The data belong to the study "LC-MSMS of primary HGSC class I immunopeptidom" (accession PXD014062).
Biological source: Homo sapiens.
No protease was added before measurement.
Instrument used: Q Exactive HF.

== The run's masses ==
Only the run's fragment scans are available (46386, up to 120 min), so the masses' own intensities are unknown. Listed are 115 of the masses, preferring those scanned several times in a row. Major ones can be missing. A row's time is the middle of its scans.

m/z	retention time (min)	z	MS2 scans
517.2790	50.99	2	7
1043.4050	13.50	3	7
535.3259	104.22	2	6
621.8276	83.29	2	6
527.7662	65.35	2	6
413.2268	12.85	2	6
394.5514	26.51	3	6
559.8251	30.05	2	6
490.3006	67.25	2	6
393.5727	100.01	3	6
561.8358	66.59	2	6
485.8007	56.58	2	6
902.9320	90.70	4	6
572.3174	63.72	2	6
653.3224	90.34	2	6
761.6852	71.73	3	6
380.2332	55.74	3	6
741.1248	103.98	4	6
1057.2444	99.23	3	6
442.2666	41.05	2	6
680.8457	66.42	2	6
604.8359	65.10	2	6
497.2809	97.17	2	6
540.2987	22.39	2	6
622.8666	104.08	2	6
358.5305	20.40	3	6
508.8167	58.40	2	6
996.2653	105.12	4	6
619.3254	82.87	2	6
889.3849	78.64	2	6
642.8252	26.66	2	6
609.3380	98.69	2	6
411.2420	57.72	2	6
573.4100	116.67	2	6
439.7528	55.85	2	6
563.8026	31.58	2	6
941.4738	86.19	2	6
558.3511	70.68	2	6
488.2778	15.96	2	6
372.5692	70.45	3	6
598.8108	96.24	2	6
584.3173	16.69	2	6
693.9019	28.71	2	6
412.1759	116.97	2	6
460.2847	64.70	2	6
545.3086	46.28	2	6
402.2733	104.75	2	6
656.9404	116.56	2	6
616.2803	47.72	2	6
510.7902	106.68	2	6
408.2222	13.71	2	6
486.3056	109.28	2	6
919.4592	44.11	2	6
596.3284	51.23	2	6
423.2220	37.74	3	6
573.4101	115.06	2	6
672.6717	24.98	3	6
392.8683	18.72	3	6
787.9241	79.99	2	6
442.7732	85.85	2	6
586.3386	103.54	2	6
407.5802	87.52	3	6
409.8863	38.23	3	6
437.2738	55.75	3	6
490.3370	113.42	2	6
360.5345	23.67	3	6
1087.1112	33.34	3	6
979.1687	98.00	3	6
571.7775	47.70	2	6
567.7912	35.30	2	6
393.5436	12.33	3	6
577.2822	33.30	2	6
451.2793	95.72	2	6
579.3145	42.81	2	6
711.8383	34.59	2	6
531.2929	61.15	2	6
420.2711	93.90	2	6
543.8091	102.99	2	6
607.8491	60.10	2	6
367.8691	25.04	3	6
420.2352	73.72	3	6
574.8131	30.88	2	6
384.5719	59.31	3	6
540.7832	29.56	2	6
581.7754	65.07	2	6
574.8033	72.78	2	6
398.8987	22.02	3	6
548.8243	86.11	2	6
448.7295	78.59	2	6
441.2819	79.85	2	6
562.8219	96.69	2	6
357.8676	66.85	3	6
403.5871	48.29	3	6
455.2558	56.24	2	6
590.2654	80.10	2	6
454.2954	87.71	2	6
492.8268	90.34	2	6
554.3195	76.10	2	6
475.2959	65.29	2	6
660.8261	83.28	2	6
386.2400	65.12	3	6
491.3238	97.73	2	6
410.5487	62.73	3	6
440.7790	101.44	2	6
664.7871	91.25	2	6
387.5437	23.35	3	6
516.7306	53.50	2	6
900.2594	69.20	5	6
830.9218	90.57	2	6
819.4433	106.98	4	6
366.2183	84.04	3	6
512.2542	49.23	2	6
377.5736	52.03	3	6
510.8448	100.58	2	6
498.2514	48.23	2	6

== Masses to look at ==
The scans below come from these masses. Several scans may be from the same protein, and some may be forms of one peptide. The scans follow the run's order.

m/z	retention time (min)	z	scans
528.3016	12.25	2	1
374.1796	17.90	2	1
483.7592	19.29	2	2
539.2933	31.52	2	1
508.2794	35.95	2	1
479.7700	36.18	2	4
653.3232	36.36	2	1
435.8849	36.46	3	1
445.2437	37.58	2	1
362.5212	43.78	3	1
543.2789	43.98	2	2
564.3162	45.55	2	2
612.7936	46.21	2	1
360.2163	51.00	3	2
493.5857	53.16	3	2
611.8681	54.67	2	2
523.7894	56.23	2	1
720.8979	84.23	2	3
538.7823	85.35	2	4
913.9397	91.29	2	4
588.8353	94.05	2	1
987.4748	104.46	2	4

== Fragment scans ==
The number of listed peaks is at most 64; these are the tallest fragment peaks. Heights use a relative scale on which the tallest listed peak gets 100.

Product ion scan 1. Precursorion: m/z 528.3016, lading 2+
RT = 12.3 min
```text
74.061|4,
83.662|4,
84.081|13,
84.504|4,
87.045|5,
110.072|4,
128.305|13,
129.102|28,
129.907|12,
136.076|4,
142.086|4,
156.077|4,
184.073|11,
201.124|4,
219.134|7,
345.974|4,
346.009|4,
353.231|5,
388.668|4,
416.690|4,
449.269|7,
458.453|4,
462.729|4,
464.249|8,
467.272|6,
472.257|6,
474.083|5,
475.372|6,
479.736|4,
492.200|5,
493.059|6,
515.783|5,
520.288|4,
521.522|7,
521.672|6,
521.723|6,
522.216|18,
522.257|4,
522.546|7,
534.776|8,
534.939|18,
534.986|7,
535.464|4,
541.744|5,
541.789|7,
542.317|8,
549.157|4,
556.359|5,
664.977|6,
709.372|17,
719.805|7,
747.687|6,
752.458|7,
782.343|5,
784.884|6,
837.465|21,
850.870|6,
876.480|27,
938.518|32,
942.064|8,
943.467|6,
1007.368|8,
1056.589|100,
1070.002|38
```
Leading candidate: RPVNQNKTV
Assignment confidence: confident, 99%
Protein: RNA-binding protein FXR1 (FXR1, P51114)
Fragment assignments:
- 74.06: Imm-T
- 84.08: Imm-K-NH3
- 201.12: y2-H2O
- 219.13: y2
- 353.23: b3
- 449.27: b4-H2O
- 467.27: b4
- 709.37: b6
- 837.47: b7
- 938.52: b8

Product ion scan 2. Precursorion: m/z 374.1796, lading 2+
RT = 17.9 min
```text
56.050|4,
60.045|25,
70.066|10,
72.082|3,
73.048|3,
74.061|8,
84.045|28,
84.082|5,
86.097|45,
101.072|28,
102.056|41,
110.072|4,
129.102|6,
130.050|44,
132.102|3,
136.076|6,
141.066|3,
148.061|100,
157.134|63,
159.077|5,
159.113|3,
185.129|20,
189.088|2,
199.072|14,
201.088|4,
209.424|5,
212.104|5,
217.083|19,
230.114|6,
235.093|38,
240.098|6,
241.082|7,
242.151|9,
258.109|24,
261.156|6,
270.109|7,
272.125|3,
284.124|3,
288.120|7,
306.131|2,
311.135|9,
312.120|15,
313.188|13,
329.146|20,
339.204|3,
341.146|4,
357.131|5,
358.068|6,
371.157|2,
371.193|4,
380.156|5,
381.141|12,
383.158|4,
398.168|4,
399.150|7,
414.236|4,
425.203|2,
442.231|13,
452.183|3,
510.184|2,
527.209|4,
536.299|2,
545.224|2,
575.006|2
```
Leading candidate: no peptide assigned

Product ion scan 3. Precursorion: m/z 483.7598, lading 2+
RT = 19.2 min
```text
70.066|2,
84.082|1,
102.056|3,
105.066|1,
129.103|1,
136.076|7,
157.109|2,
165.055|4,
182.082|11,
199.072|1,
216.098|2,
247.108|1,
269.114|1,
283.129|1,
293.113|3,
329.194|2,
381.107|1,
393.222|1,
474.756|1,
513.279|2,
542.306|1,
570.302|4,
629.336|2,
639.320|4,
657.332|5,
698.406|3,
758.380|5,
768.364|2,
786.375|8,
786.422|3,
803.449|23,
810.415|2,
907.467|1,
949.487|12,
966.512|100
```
Leading candidate: RQIGSRSY
Assignment confidence: probable, 90%
Protein: RNA-binding protein FXR1 (FXR1, P51114)
Fragment assignments:
- 136.08: Imm-Y
- 182.08: y1
- 269.11: y2
- 393.22: b7 2+
- 474.76: prec-H2O 2+
- 542.31: b5
- 698.41: b6
- 810.42: y7
- 966.51: prec
Likely co-fragmented peptide: RTAPSGSEY (2+, m/z 484.23): b3 329.19, b5 513.28, b6 570.30, b7 657.33, b8 786.38

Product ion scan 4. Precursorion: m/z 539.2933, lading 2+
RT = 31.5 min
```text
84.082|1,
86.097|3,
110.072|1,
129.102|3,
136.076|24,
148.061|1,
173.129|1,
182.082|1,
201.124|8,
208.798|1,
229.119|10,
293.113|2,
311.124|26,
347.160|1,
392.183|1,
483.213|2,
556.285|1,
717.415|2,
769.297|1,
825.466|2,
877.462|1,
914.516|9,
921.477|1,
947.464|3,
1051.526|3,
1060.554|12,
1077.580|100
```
Leading candidate: RAAEQLRAY
Assignment confidence: probable, 90%
Protein: HLA class I histocompatibility antigen, C alpha chain (HLA-C, P10321)
Fragment assignments:
- 86.10: Imm-L/I
- 136.08: Imm-Y
- 182.08: y1
- 556.29: b5
- 825.47: b7
- 921.48: y8
- 1077.58: prec

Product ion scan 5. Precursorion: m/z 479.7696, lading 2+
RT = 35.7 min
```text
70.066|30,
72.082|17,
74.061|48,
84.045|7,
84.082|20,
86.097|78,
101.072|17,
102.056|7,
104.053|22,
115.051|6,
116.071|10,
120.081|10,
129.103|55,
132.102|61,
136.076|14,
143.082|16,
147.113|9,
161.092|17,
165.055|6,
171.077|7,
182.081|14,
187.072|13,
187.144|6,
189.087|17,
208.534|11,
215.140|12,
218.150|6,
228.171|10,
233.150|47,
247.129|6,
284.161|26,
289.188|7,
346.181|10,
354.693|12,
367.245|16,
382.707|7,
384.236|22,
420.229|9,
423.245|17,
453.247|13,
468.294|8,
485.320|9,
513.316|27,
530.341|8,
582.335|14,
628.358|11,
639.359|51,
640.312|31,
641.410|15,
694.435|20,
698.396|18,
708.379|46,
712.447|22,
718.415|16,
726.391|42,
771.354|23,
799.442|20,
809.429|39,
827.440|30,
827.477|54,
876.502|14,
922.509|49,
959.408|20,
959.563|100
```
Leading candidate: RPITNGSTL
Assignment confidence: confident, 99%
Protein: Bromodomain and WD repeat-containing protein 1 (BRWD1, Q9NSI6)
Fragment assignments:
- 70.07: Imm-P
- 74.06: Imm-T
- 86.10: Imm-L/I
- 132.10: y1
- 215.14: y2-H2O
- 233.15: y2
- 354.69: b7-H2O 2+
- 367.25: b3
- 468.29: b4
- 582.34: b5
- 639.36: b6
- 698.40: a7
- 708.38: b7-H2O
- 726.39: b7
- 799.44: a8
- 809.43: b8-H2O
- 827.44: b8
Likely co-fragmented peptide: STMGYMAAK (2+, m/z 480.22): y1 147.11, b2 189.09, y2 218.15, y3 289.19, y4 420.23, y6 640.31, y7 771.35

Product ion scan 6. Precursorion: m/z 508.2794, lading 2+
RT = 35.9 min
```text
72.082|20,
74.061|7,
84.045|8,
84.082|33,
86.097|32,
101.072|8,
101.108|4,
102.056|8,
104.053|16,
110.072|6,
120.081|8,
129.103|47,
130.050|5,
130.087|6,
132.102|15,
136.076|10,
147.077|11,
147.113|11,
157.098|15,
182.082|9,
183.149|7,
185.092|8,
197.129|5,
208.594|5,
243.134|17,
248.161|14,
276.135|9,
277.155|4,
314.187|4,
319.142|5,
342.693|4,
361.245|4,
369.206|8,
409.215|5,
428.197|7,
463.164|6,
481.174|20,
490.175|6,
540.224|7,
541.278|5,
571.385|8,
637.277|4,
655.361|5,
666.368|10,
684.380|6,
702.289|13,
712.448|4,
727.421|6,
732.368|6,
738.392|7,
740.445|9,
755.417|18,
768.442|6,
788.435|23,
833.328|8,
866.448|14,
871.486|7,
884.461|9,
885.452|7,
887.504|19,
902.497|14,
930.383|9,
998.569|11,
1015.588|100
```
Leading candidate: QVRAQTAEL
Assignment confidence: confident, 99%
Protein: DnaJ homolog subfamily C member 13 (DNAJC13, O75165)
Fragment assignments:
- 72.08: Imm-V
- 74.06: Imm-T
- 84.05: Imm-E-H2O
- 86.10: Imm-L/I
- 101.07: a1
- 102.06: Imm-E
- 132.10: y1
- 243.13: y2-H2O
- 342.69: b6 2+
- 369.21: b7-H2O 2+
- 666.37: b6-H2O
- 684.38: b6
- 727.42: a7
- 738.39: b7-NH3
- 755.42: b7
- 788.44: y7
- 866.45: b8-H2O
- 884.46: b8
- 887.50: y8
Likely co-fragmented peptide: KVCNPIITK (2+, m/z 508.30): y1 147.11, y2 248.16, y3 361.25, y5 571.39, b6 655.36, b7 768.44

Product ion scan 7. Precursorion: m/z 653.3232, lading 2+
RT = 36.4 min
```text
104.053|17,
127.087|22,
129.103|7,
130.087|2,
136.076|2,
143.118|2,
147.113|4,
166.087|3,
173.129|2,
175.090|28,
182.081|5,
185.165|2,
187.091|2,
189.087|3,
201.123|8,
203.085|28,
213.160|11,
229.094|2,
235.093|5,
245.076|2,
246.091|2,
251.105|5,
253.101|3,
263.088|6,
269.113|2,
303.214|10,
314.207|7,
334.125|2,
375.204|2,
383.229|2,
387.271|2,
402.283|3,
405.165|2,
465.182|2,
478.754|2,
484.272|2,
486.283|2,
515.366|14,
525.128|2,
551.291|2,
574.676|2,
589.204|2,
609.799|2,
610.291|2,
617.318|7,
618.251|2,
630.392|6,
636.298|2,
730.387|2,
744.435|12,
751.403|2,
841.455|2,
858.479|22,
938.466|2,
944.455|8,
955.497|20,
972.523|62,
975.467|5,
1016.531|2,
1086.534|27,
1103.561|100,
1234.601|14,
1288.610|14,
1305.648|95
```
Leading candidate: AMMNNNDLVRK
Assignment confidence: confident, 99%
Protein: Tropomodulin-1 (TMOD1, P28289)
Fragment assignments:
- 104.05: Imm-M
- 129.10: y1-H2O
- 130.09: y1-NH3
- 147.11: y1
- 175.09: a2
- 185.17: LV-CO internal
- 203.09: b2
- 213.16: LV internal
- 229.09: NN internal
- 235.09: MM-CO internal
- 246.09: MN internal
- 263.09: MM internal
- 303.21: y2
- 334.13: b3
- 402.28: y3
- 515.37: y4
- 630.39: y5
- 744.44: y6
- 841.46: y7-NH3
- 858.48: y7
- 955.50: y8-NH3
- 972.52: y8
- 1086.53: y9-NH3
- 1103.56: y9
- 1234.60: y10
- 1305.65: prec

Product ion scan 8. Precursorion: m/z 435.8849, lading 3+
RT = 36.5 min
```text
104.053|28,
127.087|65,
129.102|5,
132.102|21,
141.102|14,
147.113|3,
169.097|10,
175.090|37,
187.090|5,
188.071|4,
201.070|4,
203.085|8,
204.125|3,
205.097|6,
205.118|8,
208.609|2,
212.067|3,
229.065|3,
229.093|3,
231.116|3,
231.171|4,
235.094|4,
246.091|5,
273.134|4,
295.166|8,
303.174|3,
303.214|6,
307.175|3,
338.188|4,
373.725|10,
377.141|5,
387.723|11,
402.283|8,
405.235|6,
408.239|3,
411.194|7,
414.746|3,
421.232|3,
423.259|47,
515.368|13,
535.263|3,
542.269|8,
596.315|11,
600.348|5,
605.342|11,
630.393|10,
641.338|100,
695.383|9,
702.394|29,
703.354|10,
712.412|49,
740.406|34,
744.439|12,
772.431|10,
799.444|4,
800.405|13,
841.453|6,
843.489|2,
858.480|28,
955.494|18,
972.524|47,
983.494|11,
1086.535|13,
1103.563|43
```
Same neutral mass as scan 7, at another charge and at about the same time. Shared peaks include that scan's y2, y3, y4, y5, y6, y7, y8 and y9.
Leading candidate: AMMNNNDLVRK
Assignment confidence: confident, 99%
Protein: Tropomodulin-1 (TMOD1, P28289)
Fragment assignments:
- 104.05: Imm-M
- 129.10: y1-H2O
- 147.11: y1
- 175.09: a2
- 203.09: b2
- 303.21: y2
- 402.28: y3
- 421.23: y7-NH3 2+
- 515.37: y4
- 630.39: y5
- 744.44: y6
- 841.45: y7-NH3
- 858.48: y7
- 955.49: y8-NH3
- 972.52: y8
- 1086.54: y9-NH3
- 1103.56: y9

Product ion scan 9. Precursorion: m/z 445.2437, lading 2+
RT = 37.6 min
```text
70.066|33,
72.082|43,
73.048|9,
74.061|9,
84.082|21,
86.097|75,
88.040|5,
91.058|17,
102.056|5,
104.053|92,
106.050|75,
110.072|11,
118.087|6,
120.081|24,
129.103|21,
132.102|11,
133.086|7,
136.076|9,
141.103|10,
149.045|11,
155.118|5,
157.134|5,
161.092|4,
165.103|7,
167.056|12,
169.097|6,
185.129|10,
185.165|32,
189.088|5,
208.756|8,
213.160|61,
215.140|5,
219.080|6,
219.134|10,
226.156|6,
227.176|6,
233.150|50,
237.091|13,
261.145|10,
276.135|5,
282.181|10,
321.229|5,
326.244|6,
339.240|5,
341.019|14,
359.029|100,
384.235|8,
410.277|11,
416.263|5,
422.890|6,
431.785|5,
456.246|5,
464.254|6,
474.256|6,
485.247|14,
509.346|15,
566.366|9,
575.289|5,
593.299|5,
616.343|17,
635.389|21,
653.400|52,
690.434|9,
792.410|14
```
Leading candidate: KPIAVGSMS
Assignment confidence: confident, 99%
Protein: DNA polymerase kappa (POLK, Q9UBT6)
Fragment assignments:
- 70.07: Imm-P
- 72.08: Imm-V
- 84.08: Imm-K-NH3
- 86.10: Imm-L/I
- 88.04: y1-H2O
- 104.05: Imm-M
- 106.05: y1
- 157.13: IA-CO internal
- 185.13: IA internal
- 219.08: y2-H2O
- 226.16: b2
- 237.09: y2
- 282.18: PIA internal
- 321.23: b3-H2O
- 339.24: b3
- 410.28: b4
- 509.35: b5
- 566.37: b6
- 635.39: b7-H2O
- 653.40: b7

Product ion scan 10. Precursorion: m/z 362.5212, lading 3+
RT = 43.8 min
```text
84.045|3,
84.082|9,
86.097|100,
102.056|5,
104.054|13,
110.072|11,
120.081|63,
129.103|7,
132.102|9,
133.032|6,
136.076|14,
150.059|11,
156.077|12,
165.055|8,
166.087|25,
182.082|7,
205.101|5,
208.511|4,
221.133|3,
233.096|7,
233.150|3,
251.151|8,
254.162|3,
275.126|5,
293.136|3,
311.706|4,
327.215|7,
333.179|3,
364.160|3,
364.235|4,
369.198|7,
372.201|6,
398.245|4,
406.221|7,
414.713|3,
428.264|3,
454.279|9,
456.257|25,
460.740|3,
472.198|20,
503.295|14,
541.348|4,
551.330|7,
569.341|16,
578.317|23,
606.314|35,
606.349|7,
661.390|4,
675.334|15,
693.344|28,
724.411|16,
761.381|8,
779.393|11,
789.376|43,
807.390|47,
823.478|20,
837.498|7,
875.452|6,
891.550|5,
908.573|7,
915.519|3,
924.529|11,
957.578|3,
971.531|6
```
Leading candidate: RQSPHSNLF
Assignment confidence: confident, 99%
Protein: Origin recognition complex subunit 4 (ORC4, O43929)
Fragment assignments:
- 84.05: Imm-Q-NH3
- 86.10: Imm-L/I
- 110.07: Imm-H
- 120.08: Imm-F
- 166.09: y1
- 372.20: b3
- 460.74: b8 2+
- 578.32: a5
- 606.31: b5
- 675.33: b6-H2O
- 693.34: b6
- 779.39: a7
- 789.38: b7-H2O
- 807.39: b7
Likely co-fragmented peptide: RVAELILHH (3+, m/z 363.22): y1 156.08, y2 293.14, b3 327.22, y3 406.22, b4 456.26, b5 569.34

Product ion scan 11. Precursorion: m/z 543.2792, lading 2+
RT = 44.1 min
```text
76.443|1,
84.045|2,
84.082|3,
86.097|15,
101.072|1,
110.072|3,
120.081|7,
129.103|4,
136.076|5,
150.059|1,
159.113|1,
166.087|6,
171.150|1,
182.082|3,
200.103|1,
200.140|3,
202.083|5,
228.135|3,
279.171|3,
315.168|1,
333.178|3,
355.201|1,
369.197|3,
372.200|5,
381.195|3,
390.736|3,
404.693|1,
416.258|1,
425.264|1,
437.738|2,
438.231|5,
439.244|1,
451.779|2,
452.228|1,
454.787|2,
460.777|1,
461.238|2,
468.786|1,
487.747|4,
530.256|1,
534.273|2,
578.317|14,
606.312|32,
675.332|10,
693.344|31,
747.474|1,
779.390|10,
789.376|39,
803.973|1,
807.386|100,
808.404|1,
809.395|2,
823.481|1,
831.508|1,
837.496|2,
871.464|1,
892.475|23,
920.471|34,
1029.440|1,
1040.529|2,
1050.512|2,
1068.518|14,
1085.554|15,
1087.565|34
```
Same neutral mass as scan 10, at another charge and at about the same time. Recurring here: that scan's b3, b5, b6, b7 and y1.
Leading candidate: RQSPHSNLF
Assignment confidence: confident, 99%
Protein: Origin recognition complex subunit 4 (ORC4, O43929)
Fragment assignments:
- 84.05: Imm-Q-NH3
- 86.10: Imm-L/I
- 101.07: Imm-Q
- 110.07: Imm-H
- 120.08: Imm-F
- 166.09: y1
- 200.14: NL-CO internal
- 202.08: SN internal
- 228.14: NL internal
- 279.17: y2
- 315.17: SNL internal
- 372.20: b3
- 452.23: b4-NH3
- 534.27: prec-H2O 2+
- 578.32: a5
- 606.31: b5
- 675.33: b6-H2O
- 693.34: b6
- 779.39: a7
- 789.38: b7-H2O
- 807.39: b7
- 892.48: a8
- 920.47: b8
- 1085.55: prec

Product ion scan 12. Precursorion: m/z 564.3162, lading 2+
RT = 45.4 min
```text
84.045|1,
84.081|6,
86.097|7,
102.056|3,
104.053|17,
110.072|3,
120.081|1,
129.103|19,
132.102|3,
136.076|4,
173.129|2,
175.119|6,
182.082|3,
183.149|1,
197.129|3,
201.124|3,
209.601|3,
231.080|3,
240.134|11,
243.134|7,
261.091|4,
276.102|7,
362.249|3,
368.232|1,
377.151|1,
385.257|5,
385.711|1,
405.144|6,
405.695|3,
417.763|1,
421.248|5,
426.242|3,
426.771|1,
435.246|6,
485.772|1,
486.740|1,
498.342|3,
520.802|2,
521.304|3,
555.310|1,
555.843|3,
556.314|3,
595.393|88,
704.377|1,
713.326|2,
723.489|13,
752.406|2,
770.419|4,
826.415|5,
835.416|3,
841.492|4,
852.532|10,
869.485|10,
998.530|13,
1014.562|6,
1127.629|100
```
Leading candidate: SGMEKPLPLR
Assignment confidence: confident, 99%
Protein: Stimulator of interferon genes protein (STING1, Q86WV6)
Fragment assignments:
- 84.05: Imm-E-H2O
- 84.08: Imm-K-NH3
- 86.10: Imm-L/I
- 102.06: Imm-E
- 104.05: Imm-M
- 175.12: y1
- 276.10: b3
- 362.25: y6 2+
- 368.23: y3-NH3
- 377.15: a4
- 385.26: y3
- 405.14: b4
- 417.76: y7-H2O 2+
- 426.77: y7 2+
- 498.34: y4
- 520.80: y9 2+
- 555.31: prec-H2O 2+
- 595.39: y5
- 723.49: y6
- 852.53: y7
- 1127.63: prec

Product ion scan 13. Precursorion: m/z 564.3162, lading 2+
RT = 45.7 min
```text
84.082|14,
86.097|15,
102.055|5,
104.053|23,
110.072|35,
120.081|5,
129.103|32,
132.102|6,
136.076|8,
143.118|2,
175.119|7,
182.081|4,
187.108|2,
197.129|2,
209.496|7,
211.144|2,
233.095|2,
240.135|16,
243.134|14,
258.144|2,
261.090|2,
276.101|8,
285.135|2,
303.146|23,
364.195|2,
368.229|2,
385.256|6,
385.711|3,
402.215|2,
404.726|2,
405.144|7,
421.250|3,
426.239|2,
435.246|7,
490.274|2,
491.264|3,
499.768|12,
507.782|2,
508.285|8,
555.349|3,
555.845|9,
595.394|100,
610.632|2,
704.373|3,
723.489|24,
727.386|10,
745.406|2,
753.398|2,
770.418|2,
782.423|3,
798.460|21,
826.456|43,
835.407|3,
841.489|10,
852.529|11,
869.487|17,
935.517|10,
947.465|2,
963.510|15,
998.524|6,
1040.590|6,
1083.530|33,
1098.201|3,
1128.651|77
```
Same precursor as scan 12 and at about the same time. Recurring here: that scan's b3, b4, y1, y3, y5, y6 and y7.
Leading candidate: SGMEKPLPLR
Assignment confidence: confident, 99%
Protein: Stimulator of interferon genes protein (STING1, Q86WV6)
Fragment assignments:
- 84.08: Imm-K-NH3
- 86.10: Imm-L/I
- 102.06: Imm-E
- 104.05: Imm-M
- 175.12: y1
- 276.10: b3
- 368.23: y3-NH3
- 385.26: y3
- 405.14: b4
- 595.39: y5
- 723.49: y6
- 852.53: y7
- 1040.59: y9
Likely co-fragmented peptide: NQRVQTVHF (2+, m/z 564.80): y2 303.15, y3 402.22, b6 727.39, b7 826.46, b8 963.51

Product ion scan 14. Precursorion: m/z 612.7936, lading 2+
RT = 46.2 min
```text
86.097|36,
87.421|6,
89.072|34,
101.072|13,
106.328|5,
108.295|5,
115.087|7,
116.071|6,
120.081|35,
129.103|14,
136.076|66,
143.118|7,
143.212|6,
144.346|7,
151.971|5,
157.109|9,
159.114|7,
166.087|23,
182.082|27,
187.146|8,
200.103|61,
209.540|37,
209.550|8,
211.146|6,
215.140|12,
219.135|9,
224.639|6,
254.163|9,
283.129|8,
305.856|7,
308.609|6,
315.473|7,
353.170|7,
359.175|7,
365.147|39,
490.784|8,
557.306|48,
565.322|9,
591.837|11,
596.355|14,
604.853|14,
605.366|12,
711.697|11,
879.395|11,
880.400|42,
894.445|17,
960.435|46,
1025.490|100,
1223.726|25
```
Leading candidate: AQMNQRGSSVF
Assignment confidence: probable, 90%
Protein: 5-aminolevulinate synthase, non-specific, mitochondrial (ALAS1, P13196)
Fragment assignments:
- 101.07: Imm-Q
- 120.08: Imm-F
- 166.09: y1
- 200.10: b2
- 894.45: y8
- 960.44: b9
- 1025.49: y9

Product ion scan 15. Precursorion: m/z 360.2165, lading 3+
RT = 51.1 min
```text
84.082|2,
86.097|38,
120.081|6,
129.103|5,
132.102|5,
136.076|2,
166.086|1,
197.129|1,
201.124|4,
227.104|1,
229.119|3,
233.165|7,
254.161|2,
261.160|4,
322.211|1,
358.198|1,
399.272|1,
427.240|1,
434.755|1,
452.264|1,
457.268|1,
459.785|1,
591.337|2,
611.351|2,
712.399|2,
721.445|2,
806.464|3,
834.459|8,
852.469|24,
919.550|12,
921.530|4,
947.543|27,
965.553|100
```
Leading candidate: LPRTPRPEL
Assignment confidence: confident, 99%
Protein: Zinc finger protein 710 (ZNF710, Q8N1W2)
Fragment assignments:
- 86.10: Imm-L/I
- 132.10: y1
- 227.10: PE internal
- 254.16: PR internal
- 358.20: y3
- 434.76: y7 2+
- 452.26: PRTP internal
- 611.35: y5
- 712.40: y6
- 721.45: b6
- 919.55: a8
- 947.54: b8
- 965.55: y8

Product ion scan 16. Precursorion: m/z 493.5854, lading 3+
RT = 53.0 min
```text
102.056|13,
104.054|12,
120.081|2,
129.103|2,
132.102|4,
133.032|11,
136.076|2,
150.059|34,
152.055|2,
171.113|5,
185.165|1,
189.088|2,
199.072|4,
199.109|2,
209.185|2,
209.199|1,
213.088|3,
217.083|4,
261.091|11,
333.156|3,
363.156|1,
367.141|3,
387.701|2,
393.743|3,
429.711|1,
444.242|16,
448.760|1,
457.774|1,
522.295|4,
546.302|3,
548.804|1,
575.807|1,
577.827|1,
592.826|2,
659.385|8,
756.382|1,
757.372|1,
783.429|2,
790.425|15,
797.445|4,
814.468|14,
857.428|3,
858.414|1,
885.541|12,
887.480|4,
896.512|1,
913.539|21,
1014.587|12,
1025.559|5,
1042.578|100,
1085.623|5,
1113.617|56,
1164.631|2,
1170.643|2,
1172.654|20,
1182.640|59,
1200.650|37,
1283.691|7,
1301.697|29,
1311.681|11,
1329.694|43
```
Leading candidate: RPRAVYAVEASEM
Assignment confidence: confident, 99%
Protein: Protein arginine N-methyltransferase 2 (PRMT2, P55345)
Fragment assignments:
- 102.06: Imm-E
- 104.05: Imm-M
- 136.08: Imm-Y
- 150.06: y1
- 171.11: AV internal
- 189.09: SE-CO internal
- 199.07: SE-H2O internal
- 217.08: SE internal
- 261.09: y2-H2O
- 448.76: b8-NH3 2+
- 548.80: b10-NH3 2+
- 797.45: b7-NH3
- 814.47: b7
- 885.54: a8
- 896.51: b8-NH3
- 913.54: b8
- 1014.59: a9
- 1025.56: b9-NH3
- 1042.58: b9
- 1085.62: a10
- 1113.62: b10
- 1172.65: a11
- 1182.64: b11-H2O
- 1200.65: b11
- 1301.70: a12
- 1311.68: b12-H2O
- 1329.69: b12

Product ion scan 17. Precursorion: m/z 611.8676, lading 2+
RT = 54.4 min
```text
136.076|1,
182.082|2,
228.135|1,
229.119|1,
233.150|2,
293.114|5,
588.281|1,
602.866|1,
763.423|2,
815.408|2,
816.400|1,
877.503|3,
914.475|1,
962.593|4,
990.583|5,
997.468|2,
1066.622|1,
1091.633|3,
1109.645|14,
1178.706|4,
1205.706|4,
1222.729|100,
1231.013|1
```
Leading candidate: RPRPTTAPITI
Assignment confidence: probable, 90%
Protein: Rho GTPase-activating protein 29 (ARHGAP29, Q52LW3)
Fragment assignments:
- 233.15: y2
- 602.87: prec-H2O 2+
- 763.42: b7-NH3
- 877.50: b8
- 962.59: a9
- 990.58: b9
- 1066.62: y10
- 1091.63: b10
- 1222.73: prec

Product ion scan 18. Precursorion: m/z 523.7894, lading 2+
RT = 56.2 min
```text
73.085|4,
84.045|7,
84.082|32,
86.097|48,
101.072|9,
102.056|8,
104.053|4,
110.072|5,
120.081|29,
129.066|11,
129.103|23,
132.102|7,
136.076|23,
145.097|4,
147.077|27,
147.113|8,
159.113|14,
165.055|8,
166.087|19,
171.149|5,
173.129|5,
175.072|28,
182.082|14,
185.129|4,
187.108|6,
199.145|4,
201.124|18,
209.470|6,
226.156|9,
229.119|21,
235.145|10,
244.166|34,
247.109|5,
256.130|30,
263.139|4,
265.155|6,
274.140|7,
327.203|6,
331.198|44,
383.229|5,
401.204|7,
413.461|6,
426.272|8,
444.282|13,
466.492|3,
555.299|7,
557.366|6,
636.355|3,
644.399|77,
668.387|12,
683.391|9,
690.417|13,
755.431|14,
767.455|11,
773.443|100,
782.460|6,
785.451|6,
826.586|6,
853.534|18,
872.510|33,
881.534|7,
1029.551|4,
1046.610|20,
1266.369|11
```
Leading candidate: SSVESIISPK
Assignment confidence: confident, 99%
Protein: Double-strand-break repair protein rad21 homolog (RAD21, O60216)
Fragment assignments:
- 84.05: Imm-E-H2O
- 84.08: Imm-K-NH3
- 86.10: Imm-L/I
- 102.06: Imm-E
- 129.10: y1-H2O
- 147.08: a2
- 147.11: y1
- 159.11: SV-CO internal
- 173.13: SI-CO internal
- 175.07: b2
- 187.11: SV internal
- 201.12: SI internal
- 226.16: y2-H2O
- 229.12: VE internal
- 244.17: y2
- 256.13: b3-H2O
- 274.14: b3
- 331.20: y3
- 426.27: y4-H2O
- 444.28: y4
- 557.37: y5
- 644.40: y6
- 755.43: y7-H2O
- 773.44: y7
- 872.51: y8

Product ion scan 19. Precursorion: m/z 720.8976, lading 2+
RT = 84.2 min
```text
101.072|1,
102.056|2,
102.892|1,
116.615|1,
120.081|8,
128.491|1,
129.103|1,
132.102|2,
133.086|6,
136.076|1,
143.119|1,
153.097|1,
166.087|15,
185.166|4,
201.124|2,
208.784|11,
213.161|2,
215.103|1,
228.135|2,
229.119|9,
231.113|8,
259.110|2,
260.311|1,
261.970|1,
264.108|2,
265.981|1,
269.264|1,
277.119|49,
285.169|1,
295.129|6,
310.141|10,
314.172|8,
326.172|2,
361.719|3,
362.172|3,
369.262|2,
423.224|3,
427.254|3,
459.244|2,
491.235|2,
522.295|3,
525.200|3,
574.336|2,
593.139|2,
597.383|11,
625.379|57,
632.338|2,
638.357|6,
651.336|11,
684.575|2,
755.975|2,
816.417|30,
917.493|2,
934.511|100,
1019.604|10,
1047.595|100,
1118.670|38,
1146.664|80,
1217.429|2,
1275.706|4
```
Leading candidate: VLRQQPPDLVEF
Assignment confidence: confident, 99%
Protein: cAMP-dependent protein kinase type II-alpha regulatory subunit (PRKAR2A, P13861)
Fragment assignments:
- 101.07: Imm-Q
- 102.06: Imm-E
- 120.08: Imm-F
- 166.09: y1
- 185.17: a2
- 201.12: DL-CO internal
- 213.16: b2
- 229.12: DL internal
- 277.12: y2-H2O
- 285.17: RQ internal
- 295.13: y2
- 310.14: PPD internal
- 326.17: PDL internal
- 361.72: b6 2+
- 369.26: b3
- 423.22: PPDL internal
- 459.24: b8-NH3 2+
- 522.30: PPDLV internal
- 597.38: a5
- 625.38: b5
- 638.36: b11 2+
- 651.34: PPDLVE internal
- 816.42: y7
- 917.49: b8-NH3
- 934.51: b8
- 1019.60: a9
- 1047.60: b9
- 1118.67: a10
- 1146.66: b10
- 1275.71: b11

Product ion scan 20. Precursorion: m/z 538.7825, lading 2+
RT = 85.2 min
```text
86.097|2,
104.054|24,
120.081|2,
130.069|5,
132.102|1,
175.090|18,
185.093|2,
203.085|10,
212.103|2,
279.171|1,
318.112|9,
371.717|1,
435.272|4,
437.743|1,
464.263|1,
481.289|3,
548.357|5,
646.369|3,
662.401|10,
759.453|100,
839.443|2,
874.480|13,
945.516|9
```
Leading candidate: MADPNIRFL
Assignment confidence: confident, 99%
Protein: Stimulator of interferon genes protein (STING1, Q86WV6)
Fragment assignments:
- 86.10: Imm-L/I
- 104.05: Imm-M
- 120.08: Imm-F
- 132.10: y1
- 175.09: a2
- 203.09: b2
- 212.10: PN internal
- 279.17: y2
- 318.11: b3
- 371.72: y6-NH3 2+
- 435.27: y3
- 437.74: y7 2+
- 481.29: PNIR internal
- 548.36: y4
- 662.40: y5
- 759.45: y6
- 874.48: y7
- 945.52: y8

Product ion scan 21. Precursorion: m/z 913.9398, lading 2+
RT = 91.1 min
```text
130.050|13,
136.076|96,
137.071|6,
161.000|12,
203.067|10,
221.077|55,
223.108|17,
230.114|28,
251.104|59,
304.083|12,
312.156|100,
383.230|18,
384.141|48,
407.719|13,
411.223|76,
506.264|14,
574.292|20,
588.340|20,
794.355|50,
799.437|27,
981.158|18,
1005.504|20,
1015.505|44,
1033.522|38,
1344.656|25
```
Leading candidate: QTPITYLSEPVDVYSD
Assignment confidence: probable, 90%
Protein: Transcription elongation factor 1 homolog (ELOF1, P60002)
Fragment assignments:
- 136.08: Imm-Y
- 203.07: y2-H2O
- 221.08: y2
- 223.11: YS-CO internal
- 230.11: b2
- 251.10: YS internal
- 312.16: PVD internal
- 384.14: y3
- 411.22: PVDV internal
- 574.29: PVDVY internal
- 588.34: PITYL internal
- 794.36: y7
- 799.44: b7-H2O
- 1015.51: b9-H2O
- 1033.52: b9

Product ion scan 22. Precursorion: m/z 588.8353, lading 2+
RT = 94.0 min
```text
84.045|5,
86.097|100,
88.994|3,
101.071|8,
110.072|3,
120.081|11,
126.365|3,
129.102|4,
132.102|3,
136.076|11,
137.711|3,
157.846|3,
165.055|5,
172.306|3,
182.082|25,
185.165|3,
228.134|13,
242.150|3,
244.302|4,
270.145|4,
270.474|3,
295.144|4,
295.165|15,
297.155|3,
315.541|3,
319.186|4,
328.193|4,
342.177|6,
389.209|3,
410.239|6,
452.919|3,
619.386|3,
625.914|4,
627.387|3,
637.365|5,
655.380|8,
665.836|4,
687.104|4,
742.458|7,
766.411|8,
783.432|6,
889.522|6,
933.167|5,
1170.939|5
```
Leading candidate: VQNLSLQVLY
Assignment confidence: confident, 99%
Protein: Sphingosine-1-phosphate phosphatase 2 (SGPP2, Q8IWX5)
Fragment assignments:
- 84.05: Imm-Q-NH3
- 86.10: Imm-L/I
- 101.07: Imm-Q
- 136.08: Imm-Y
- 182.08: y1
- 228.13: b2
- 242.15: LQ internal
- 295.17: y2
- 342.18: b3
- 627.39: a6
- 637.37: b6-H2O
- 655.38: b6
- 766.41: b7-NH3
- 783.43: b7

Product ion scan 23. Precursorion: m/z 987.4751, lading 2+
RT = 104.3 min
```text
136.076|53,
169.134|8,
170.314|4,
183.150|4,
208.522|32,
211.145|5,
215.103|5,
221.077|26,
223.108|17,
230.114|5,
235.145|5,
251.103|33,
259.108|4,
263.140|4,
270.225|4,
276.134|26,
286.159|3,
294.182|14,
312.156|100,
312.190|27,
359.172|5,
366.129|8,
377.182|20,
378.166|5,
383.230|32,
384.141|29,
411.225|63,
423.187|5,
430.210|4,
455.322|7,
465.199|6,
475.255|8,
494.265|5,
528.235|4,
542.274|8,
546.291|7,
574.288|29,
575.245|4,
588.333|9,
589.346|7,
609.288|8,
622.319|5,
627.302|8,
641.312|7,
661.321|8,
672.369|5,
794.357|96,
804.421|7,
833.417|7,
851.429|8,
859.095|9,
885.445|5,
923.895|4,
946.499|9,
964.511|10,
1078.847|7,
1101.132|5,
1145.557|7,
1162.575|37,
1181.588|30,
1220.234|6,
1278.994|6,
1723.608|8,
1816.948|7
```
Relative to scan 21, this peptide measures about 147.07 Da heavier. Recurring here: scan 21's y2, y3 and y7. Shifted by that mass: scan 21's b2 to 377.18 (b3 here).
Leading candidate: FQTPITYLSEPVDVYSD
Assignment confidence: probable, 90%
Protein: Transcription elongation factor 1 homolog (ELOF1, P60002)
Fragment assignments:
- 136.08: Imm-Y
- 221.08: y2
- 259.11: b2-NH3
- 276.13: b2
- 294.18: TPI-H2O internal
- 312.16: PVD internal
- 312.19: TPI internal
- 359.17: b3-H2O
- 366.13: y3-H2O
- 377.18: b3
- 378.17: DVY internal
- 384.14: y3
- 411.23: PVDV internal
- 465.20: y4-H2O
- 475.26: PITY internal
- 574.29: PVDVY internal
- 661.32: PVDVYS internal
- 794.36: y7
- 833.42: b7-H2O
- 851.43: b7
- 946.50: b8-H2O
- 964.51: b8
- 1162.58: b10-H2O

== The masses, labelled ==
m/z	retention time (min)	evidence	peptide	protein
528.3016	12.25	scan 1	RPVNQNKTV	FXR1
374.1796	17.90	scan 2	unknown	-
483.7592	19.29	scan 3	RQIGSRSY	FXR1
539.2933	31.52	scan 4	RAAEQLRAY	HLA-C
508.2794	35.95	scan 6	QVRAQTAEL	DNAJC13
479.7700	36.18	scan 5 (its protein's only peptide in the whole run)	RPITNGSTL	BRWD1 (rests on one peptide)
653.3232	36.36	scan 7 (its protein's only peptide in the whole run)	AMMNNNDLVRK	TMOD1 (rests on one peptide)
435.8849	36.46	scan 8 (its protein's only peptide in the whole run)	AMMNNNDLVRK	TMOD1 (rests on one peptide)
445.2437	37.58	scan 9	KPIAVGSMS	POLK
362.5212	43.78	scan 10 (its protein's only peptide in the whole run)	RQSPHSNLF	ORC4 (rests on one peptide)
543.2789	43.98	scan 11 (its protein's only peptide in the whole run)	RQSPHSNLF	ORC4 (rests on one peptide)
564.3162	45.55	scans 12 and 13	SGMEKPLPLR	STING1
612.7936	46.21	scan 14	AQMNQRGSSVF	ALAS1
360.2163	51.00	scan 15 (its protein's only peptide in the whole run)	LPRTPRPEL	ZNF710 (rests on one peptide)
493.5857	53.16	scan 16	RPRAVYAVEASEM	PRMT2
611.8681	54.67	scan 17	RPRPTTAPITI	ARHGAP29
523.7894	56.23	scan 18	SSVESIISPK	RAD21
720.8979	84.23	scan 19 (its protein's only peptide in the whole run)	VLRQQPPDLVEF	PRKAR2A (rests on one peptide)
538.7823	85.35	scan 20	MADPNIRFL	STING1
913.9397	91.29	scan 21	QTPITYLSEPVDVYSD	ELOF1
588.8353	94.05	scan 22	VQNLSLQVLY	SGPP2
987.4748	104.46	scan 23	FQTPITYLSEPVDVYSD	ELOF1

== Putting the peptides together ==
- Scans 1 and 3: 2 peptides of RNA-binding protein FXR1 (FXR1, P51114). These scans cover residues 113-121 and 376-383 of its 621 residues.
- Scans 12, 13 and 20: 2 peptides of Stimulator of interferon genes protein (STING1, Q86WV6). These scans cover residues 214-222 and 366-375 of its 379 residues.
- Scans 21 and 23: 2 peptides of Transcription elongation factor 1 homolog (ELOF1, P60002). These scans cover residues 57-73 of its 83 residues.